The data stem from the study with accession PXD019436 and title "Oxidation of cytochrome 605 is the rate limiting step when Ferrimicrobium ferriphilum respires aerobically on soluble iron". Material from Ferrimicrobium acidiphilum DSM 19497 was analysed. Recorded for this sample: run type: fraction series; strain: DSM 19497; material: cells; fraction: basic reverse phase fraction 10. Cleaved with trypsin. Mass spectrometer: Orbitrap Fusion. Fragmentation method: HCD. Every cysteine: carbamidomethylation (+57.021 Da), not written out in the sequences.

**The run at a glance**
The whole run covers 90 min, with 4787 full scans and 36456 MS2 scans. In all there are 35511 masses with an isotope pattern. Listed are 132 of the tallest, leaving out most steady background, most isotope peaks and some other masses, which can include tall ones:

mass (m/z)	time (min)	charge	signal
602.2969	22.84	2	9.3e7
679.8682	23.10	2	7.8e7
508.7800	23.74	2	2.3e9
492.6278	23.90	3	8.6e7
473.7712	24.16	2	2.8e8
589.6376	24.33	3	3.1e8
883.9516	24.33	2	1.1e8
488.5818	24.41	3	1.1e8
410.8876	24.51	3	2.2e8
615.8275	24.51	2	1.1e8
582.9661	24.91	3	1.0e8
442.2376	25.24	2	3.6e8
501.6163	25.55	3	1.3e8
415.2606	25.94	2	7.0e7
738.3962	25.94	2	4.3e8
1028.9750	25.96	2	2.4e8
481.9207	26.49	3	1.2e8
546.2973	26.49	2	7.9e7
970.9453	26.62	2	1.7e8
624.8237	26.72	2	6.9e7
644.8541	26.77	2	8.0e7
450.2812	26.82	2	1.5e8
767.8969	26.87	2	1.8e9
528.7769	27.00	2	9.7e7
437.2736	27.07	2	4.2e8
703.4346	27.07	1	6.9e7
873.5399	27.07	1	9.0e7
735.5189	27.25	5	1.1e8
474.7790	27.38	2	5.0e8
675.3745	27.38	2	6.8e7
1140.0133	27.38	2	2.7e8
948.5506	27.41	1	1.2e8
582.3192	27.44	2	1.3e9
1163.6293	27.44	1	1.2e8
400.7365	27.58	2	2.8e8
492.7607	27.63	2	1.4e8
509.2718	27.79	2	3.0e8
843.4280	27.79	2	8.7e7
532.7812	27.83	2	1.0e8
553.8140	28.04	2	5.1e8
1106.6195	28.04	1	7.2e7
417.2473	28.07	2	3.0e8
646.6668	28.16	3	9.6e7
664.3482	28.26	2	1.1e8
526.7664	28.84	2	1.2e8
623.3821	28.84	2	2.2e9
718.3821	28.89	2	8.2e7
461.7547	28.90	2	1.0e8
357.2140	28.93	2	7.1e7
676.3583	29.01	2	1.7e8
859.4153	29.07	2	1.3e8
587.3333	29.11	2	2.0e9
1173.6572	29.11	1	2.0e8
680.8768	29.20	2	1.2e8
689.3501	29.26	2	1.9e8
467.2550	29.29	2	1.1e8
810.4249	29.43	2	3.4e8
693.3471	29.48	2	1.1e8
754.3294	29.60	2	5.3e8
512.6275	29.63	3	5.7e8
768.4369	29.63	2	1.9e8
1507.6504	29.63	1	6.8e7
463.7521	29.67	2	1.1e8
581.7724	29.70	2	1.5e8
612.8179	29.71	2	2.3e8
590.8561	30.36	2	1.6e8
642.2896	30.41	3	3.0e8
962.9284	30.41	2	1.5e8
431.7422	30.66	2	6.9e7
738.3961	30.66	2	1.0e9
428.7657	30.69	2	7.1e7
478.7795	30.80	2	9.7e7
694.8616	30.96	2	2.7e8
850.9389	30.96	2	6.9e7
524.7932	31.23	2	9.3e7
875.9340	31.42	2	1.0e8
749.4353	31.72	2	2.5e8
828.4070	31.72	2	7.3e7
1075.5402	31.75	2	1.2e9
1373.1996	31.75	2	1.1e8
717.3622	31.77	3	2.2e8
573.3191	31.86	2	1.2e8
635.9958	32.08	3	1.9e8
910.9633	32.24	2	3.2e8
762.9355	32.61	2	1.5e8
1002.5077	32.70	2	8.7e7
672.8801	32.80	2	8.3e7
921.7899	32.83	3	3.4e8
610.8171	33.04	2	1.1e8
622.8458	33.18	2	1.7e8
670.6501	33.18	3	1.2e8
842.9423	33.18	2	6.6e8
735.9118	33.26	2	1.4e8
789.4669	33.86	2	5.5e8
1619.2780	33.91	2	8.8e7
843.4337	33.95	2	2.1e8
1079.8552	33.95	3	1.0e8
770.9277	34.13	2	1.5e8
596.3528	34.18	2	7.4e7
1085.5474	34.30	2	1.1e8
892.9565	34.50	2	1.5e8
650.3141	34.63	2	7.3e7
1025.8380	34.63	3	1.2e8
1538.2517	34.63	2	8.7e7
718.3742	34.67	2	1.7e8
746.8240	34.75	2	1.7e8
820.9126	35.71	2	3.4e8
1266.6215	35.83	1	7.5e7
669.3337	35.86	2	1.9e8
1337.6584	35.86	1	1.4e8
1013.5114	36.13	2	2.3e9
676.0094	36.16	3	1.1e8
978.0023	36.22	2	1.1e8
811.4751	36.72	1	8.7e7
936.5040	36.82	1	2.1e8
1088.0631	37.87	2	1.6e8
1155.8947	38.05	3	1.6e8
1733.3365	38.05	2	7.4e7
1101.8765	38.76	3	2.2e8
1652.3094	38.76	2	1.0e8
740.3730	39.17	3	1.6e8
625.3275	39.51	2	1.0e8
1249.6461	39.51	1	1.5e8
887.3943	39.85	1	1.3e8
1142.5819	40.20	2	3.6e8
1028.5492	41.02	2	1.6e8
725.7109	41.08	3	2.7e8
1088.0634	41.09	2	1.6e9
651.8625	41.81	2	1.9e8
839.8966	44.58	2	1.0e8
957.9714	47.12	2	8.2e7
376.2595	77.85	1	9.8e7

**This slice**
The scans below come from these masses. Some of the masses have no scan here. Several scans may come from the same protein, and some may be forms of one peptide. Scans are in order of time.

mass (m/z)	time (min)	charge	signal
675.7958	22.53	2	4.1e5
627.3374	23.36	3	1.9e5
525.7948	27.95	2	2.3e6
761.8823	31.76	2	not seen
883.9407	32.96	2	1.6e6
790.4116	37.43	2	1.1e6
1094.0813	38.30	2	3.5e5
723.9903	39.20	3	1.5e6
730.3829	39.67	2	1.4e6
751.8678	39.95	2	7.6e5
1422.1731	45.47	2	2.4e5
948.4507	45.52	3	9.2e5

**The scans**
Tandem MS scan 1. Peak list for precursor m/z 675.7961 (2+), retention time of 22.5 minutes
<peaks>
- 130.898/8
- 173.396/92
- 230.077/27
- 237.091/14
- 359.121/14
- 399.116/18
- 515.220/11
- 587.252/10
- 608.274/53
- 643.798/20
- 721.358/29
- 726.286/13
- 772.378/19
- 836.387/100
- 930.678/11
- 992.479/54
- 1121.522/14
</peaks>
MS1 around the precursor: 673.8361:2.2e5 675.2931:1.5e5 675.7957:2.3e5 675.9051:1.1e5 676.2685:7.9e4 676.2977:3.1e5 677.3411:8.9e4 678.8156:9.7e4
Peptide call: DNEGVDLGADKM[Oxidation]A
Confidence: 99%
Fragment assignments: 237.09 = y2 +M[Oxidation]A, 608.27 = y6, 721.36 = y7 +L, 836.39 = y8 +D, 992.48 = y10 +GV, 1121.52 = y11 +E, 230.08 = b2 +DN, 359.12 = b3 +E, 399.12 = b4-NH3, 643.80 = prec-CH4SO 2+

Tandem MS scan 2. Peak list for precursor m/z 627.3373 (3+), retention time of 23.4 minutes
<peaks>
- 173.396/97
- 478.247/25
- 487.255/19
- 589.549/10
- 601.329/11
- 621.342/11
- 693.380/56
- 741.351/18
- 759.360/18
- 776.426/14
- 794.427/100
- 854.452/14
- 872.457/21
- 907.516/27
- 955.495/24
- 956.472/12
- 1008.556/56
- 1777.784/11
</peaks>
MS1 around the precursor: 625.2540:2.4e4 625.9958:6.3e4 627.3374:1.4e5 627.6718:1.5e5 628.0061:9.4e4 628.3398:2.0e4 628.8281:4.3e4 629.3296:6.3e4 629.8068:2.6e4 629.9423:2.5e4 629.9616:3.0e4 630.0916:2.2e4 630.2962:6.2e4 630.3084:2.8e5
Peptide call: ATNKEQSITITGTTSLSK
Confidence: 90%
Fragment assignments: 693.38 = y7, 794.43 = y8 +T, 907.52 = y9 +I, 1008.56 = y10 +T, 854.45 = y16 2+, 759.36 = b7, 872.46 = b8 +I, 487.26 = b9 2+ +T, 776.43 = y8-H2O, 741.35 = b7-H2O, 955.50 = b9-H2O, 956.47 = b9-NH3, 478.25 = b9-H2O 2+, 621.34 = prec-H2O 3+

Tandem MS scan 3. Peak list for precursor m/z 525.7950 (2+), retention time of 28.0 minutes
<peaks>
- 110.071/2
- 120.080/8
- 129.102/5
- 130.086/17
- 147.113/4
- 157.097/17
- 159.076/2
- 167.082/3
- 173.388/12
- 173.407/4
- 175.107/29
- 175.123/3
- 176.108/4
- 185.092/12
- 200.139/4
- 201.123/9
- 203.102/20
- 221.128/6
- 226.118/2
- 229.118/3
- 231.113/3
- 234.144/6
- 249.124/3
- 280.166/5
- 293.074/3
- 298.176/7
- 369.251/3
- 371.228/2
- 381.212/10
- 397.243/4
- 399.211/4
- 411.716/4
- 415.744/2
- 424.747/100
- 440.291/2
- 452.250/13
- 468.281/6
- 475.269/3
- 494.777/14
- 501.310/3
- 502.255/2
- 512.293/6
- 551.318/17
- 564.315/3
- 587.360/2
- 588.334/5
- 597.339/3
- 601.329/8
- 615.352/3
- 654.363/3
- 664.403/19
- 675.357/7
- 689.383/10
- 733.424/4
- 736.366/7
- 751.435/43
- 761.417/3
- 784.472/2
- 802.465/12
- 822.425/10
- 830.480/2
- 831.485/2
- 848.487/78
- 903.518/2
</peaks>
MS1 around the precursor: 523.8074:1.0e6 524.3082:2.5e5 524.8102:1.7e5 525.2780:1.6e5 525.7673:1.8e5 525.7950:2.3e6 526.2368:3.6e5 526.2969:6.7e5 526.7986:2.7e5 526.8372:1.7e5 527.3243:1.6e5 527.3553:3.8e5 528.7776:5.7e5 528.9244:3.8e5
Peptide call: TTPSIVAFSK
Confidence: 99%
Fragment assignments: 147.11 = y1 +K, 234.14 = y2 +S, 381.21 = y3 +F, 452.25 = y4 +A, 551.32 = y5 +V, 664.40 = y6 +I, 751.44 = y7 +S, 848.49 = y8 +P, 424.75 = y8 2+, 475.27 = y9 2+ +T, 203.10 = b2 +TT, 129.10 = y1-H2O, 130.09 = y1-NH3, 733.42 = y7-H2O, 830.48 = y8-H2O, 415.74 = y8-H2O 2+, 185.09 = b2-H2O, 175.11 = a2, 201.12 = int SI, 280.17 = int PSI-H2O, 298.18 = int PSI, 371.23 = int SIVA, 397.24 = int PSIV, 468.28 = int PSIVA, 615.35 = int PSIVAF, 120.08 = Imm-F
Apparently also in the isolation window: FTLTSPASVK (2+, m/z 525.79): 249.12 = b2, 588.33 = y6, 689.38 = y7, 802.47 = y8, 903.52 = y9

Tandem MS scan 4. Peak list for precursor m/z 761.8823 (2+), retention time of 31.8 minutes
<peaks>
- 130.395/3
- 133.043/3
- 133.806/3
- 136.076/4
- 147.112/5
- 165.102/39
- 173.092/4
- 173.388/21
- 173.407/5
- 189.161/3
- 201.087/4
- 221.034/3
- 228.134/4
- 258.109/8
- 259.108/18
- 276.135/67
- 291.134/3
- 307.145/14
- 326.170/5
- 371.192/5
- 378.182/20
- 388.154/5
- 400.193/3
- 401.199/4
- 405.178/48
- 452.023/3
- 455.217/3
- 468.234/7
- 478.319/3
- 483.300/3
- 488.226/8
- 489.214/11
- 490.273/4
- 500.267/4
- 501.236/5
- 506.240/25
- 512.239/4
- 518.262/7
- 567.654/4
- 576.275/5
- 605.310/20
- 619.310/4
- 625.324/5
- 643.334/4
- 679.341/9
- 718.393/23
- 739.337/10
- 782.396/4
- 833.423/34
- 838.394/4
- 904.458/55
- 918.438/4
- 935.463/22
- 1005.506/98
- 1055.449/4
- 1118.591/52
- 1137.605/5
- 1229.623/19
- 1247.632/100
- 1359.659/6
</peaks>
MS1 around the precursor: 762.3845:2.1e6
Peptide call: FQELTADLVQACK
Confidence: 99%
Fragment assignments: 147.11 = y1 +K, 307.15 = y2 +C, 378.18 = y3 +A, 506.24 = y4 +Q, 605.31 = y5 +V, 718.39 = y6 +L, 833.42 = y7 +D, 904.46 = y8 +A, 1005.51 = y9 +T, 1118.59 = y10 +L, 1247.63 = y11 +E, 276.14 = b2 +FQ, 405.18 = b3 +E, 518.26 = b4 +L, 619.31 = b5 +T, 488.23 = y4-H2O, 489.21 = y4-NH3, 1229.62 = y11-H2O, 679.34 = y12-H2O 2+, 259.11 = b2-NH3, 388.15 = b3-NH3, 501.24 = b4-NH3, 173.09 = int TA, 228.13 = int VQ, 258.11 = int QE, 371.19 = int QEL, 133.04 = Imm-C(cam)

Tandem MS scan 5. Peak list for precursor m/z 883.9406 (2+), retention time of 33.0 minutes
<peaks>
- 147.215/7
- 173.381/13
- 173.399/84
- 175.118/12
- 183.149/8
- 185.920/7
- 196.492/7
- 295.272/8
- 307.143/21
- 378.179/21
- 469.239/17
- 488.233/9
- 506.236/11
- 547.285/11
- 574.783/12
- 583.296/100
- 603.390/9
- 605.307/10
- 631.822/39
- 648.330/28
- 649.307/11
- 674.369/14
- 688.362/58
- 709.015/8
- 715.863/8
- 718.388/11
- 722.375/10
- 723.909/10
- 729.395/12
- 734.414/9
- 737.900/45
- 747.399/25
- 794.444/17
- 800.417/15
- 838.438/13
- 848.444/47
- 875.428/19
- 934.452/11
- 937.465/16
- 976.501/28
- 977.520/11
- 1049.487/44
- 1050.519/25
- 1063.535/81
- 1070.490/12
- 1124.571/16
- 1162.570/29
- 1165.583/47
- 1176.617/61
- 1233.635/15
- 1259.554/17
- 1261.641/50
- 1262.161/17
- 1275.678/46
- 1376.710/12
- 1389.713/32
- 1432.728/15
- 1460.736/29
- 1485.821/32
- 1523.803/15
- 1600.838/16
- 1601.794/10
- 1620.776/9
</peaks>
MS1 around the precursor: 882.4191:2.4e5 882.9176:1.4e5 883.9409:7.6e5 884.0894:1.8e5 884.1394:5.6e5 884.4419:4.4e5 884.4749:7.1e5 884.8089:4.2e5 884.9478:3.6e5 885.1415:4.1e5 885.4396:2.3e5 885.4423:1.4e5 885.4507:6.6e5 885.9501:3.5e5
Against scan 4, the neutral mass is about 244.12 Da heavier. Shared peaks include that scan's y2, y3, y4, y5 and y6.
Peptide call: SRFQ[Deamidated]ELTADLVQACK
Confidence: 90%
Fragment assignments: 307.14 = y2 +CK, 378.18 = y3 +A, 506.24 = y4 +Q, 605.31 = y5 +V, 718.39 = y6 +L, 934.45 = b8, 1049.49 = b9 +D, 1162.57 = b10 +L, 1261.64 = b11 +V, 1389.71 = b12 +Q, 1460.74 = b13 +A, 1620.78 = b14 +C, 875.43 = prec-NH3 2+

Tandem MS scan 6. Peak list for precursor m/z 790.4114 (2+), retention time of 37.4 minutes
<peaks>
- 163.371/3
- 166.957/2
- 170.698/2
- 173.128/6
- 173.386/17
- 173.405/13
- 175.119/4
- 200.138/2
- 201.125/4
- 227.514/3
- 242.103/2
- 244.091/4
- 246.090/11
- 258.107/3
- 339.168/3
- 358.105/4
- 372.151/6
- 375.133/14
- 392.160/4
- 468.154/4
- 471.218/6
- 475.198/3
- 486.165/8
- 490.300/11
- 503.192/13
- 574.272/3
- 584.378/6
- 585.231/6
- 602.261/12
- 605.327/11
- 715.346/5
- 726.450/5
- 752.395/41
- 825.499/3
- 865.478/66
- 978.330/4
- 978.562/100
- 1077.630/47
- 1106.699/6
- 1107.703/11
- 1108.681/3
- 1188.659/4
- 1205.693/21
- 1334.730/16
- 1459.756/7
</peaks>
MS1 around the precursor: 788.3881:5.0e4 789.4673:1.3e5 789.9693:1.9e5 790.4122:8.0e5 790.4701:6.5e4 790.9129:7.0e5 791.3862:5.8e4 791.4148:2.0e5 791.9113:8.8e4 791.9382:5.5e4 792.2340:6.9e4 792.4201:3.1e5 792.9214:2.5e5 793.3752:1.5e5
Peptide call: MNEQVIIFDTTLR
Confidence: 99%
Fragment assignments: 175.12 = y1 +R, 490.30 = y4 +TTL, 605.33 = y5 +D, 752.40 = y6 +F, 865.48 = y7 +I, 978.56 = y8 +I, 1077.63 = y9 +V, 1205.69 = y10 +Q, 1334.73 = y11 +E, 246.09 = b2 +MN, 375.13 = b3 +E, 503.19 = b4 +Q, 602.26 = b5 +V, 715.35 = b6 +I, 1188.66 = y10-NH3, 358.11 = b3-NH3, 486.17 = b4-NH3, 585.23 = b5-NH3, 475.20 = a4, 244.09 = int NE, 258.11 = int EQ, 372.15 = int NEQ, 471.22 = int NEQV

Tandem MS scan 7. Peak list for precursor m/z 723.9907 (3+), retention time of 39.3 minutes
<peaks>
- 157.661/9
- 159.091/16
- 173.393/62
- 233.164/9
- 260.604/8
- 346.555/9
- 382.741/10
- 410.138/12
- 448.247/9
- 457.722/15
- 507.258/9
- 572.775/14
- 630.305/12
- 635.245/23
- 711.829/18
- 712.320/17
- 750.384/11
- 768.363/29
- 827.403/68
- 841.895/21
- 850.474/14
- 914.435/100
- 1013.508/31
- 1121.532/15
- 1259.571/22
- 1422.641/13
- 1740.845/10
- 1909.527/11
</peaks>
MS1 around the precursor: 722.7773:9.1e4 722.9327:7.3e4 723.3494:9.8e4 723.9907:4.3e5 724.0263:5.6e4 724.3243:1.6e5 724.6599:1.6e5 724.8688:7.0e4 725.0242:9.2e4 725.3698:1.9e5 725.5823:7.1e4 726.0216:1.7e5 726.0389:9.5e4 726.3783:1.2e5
Peptide call: ADDWFLYDMVSPTTQ[Deamidated]HSR
Confidence: 80%
Fragment assignments: 827.40 = y7, 914.44 = y8 +S, 457.72 = y8 2+, 1013.51 = y9 +V, 507.26 = y9 2+, 572.78 = y10 2+ +M, 1259.57 = y11 +D, 1422.64 = y12 +Y, 711.83 = y12 2+, 768.36 = y13 2+ +L, 841.90 = y14 2+ +F, 635.25 = b5, 410.14 = int YDM, 159.09 = Imm-W

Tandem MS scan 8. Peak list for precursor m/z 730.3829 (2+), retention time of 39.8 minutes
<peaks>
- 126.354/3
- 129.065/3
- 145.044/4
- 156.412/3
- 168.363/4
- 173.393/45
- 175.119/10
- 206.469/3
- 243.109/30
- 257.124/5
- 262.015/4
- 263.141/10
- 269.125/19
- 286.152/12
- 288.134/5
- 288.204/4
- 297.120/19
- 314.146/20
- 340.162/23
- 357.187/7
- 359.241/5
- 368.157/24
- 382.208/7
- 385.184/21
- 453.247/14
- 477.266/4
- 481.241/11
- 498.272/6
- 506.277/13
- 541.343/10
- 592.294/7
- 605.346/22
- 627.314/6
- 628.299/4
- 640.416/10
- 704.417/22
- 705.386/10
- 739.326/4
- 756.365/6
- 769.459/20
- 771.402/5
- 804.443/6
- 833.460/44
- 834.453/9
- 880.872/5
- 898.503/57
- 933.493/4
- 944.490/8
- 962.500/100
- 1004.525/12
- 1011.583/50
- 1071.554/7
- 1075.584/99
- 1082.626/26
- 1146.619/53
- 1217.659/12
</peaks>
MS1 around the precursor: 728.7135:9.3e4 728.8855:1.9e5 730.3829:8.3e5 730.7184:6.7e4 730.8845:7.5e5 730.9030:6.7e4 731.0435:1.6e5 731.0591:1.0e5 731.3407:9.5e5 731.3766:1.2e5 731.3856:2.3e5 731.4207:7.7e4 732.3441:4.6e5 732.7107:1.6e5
Peptide call: AGNAALEEVVM[Oxidation]ALR
Confidence: 99%
Fragment assignments: 175.12 = y1 +R, 288.20 = y2 +L, 359.24 = y3 +A, 506.28 = y4 +M[Oxidation], 605.35 = y5 +V, 704.42 = y6 +V, 833.46 = y7 +E, 962.50 = y8 +E, 1075.58 = y9 +L, 1146.62 = y10 +A, 1217.66 = y11 +A, 129.07 = b2 +AG, 243.11 = b3 +N, 314.15 = b4 +A, 385.18 = b5 +A, 498.27 = b6 +L, 627.31 = b7 +E, 756.37 = b8 +E, 640.42 = y6-CH4SO, 769.46 = y7-CH4SO, 898.50 = y8-CH4SO, 944.49 = y8-H2O, 1011.58 = y9-CH4SO, 1082.63 = y10-CH4SO, 297.12 = b4-NH3, 368.16 = b5-NH3, 481.24 = b6-NH3, 739.33 = b8-NH3, 286.15 = a4, 357.19 = a5, 257.12 = int NAA

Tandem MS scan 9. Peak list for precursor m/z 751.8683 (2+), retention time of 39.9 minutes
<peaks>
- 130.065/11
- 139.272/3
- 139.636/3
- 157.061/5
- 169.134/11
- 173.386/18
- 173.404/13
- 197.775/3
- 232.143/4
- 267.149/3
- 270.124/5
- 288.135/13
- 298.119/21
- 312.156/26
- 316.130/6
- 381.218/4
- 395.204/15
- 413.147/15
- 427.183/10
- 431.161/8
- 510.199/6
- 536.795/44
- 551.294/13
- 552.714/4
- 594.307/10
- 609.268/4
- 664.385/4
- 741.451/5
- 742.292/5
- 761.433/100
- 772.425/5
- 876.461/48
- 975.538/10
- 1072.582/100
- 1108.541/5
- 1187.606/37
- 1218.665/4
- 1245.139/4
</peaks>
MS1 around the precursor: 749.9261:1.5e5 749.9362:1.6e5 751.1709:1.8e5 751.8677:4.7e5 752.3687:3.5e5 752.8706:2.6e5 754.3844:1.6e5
Peptide call: EWDPVDPLGVYGR
Confidence: 99%
Fragment assignments: 232.14 = y2 +GR, 395.20 = y3 +Y, 551.29 = y5 +GV, 664.39 = y6 +L, 761.43 = y7 +P, 381.22 = y7 2+, 876.46 = y8 +D, 975.54 = y9 +V, 1072.58 = y10 +P, 536.80 = y10 2+, 1187.61 = y11 +D, 594.31 = y11 2+, 316.13 = b2 +EW, 431.16 = b3 +D, 1108.54 = b10, 298.12 = b2-H2O, 413.15 = b3-H2O, 510.20 = b4-H2O, 609.27 = b5-H2O, 288.14 = a2, 312.16 = int DPV, 427.18 = int DPVD

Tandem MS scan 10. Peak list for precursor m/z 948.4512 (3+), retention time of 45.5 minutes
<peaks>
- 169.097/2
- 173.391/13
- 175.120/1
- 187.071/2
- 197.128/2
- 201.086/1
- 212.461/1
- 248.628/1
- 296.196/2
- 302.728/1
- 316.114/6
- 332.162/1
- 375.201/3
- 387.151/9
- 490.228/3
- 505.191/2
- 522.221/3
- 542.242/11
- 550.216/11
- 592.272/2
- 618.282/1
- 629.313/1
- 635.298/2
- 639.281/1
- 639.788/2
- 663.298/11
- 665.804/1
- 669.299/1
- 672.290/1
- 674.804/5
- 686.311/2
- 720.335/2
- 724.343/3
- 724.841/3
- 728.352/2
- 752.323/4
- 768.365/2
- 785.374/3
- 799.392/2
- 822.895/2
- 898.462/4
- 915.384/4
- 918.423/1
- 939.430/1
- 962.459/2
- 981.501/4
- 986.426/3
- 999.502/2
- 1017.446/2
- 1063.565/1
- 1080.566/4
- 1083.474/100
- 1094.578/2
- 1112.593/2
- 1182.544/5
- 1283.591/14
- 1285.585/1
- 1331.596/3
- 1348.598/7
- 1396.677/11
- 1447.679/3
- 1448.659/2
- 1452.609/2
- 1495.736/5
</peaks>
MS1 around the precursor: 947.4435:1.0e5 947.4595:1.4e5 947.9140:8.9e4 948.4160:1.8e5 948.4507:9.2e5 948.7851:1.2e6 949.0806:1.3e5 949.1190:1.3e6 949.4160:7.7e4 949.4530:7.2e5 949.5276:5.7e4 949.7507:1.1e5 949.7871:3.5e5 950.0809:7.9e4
Peptide call: DAEAYLGDTVNQAVITVPAYFDDAQ[Deamidated]R
Confidence: 95%
Fragment assignments: 175.12 = y1 +R, 375.20 = y3 +AQ[Deamidated], 490.23 = y4 +D, 752.32 = y6 +FD, 915.38 = y7 +Y, 986.43 = y8 +A, 1083.47 = y9 +P, 542.24 = y9 2+, 1182.54 = y10 +V, 1283.59 = y11 +T, 1396.68 = y12 +I, 1495.74 = y13 +V, 187.07 = b2 +DA, 316.11 = b3 +E, 387.15 = b4 +A, 550.22 = b5 +Y, 663.30 = b6 +L, 1348.60 = b13, 1447.68 = b14 +V, 1017.45 = b10-H2O, 522.22 = a5, 169.10 = int PA, 197.13 = int VP, 201.09 = int AE, 332.16 = int PAY

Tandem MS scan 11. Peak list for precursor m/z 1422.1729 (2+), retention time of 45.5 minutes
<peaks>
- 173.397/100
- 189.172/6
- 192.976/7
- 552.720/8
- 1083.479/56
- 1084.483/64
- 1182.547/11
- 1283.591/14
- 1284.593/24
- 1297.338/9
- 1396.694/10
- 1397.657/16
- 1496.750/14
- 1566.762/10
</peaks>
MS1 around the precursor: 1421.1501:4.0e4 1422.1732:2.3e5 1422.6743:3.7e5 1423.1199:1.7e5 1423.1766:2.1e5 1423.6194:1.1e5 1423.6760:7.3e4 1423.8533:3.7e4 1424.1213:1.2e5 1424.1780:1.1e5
Same neutral mass as scan 10, at another charge and at about the same time. Shared peaks include scan 10's y9, y10, y11 and y12.
Peptide call: DAEAYLGDTVNQAVITVPAYFDDAQ[Deamidated]R
Confidence: 50%
Fragment assignments: 1083.48 = y9, 1182.55 = y10 +V, 1283.59 = y11 +T, 1396.69 = y12 +I, 1566.76 = y14 +AV, 1084.48 = y9 iso1

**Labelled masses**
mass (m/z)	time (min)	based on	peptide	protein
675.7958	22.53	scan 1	DNEGVDLGADKM[Oxidation]A	dnaK
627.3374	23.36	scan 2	ATNKEQSITITGTTSLSK	dnaK
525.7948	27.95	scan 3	TTPSIVAFSK	dnaK
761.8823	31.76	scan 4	FQELTADLVQACK	dnaK
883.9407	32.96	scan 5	SRFQ[Deamidated]ELTADLVQACK	dnaK
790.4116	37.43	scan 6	MNEQVIIFDTTLR	leuA1
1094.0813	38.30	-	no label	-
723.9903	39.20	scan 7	ADDWFLYDMVSPTTQ[Deamidated]HSR (uncertain)	tesB, if the peptide is right
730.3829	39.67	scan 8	AGNAALEEVVM[Oxidation]ALR	leuA1
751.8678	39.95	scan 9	EWDPVDPLGVYGR	rfbD
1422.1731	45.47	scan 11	DAEAYLGDTVNQAVITVPAYFDDAQ[Deamidated]R (uncertain)	dnaK, if the peptide is right
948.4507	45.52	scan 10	DAEAYLGDTVNQAVITVPAYFDDAQ[Deamidated]R	dnaK

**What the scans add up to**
- Scans 1, 2, 3, 4, 5 and 10: 6 peptides of Chaperone protein DnaK (dnaK, A0A0D8FY77). These scans cover residues 35-44, 102-127, 218-230, 275-289 and 464-481 of its 618 residues. Scan 11 may belong here too.
- Scans 6 and 8: 2 peptides of 2-isopropylmalate synthase (leuA1, A0A0D8FWY0). These scans cover residues 1-13 and 234-247 of its 511 residues.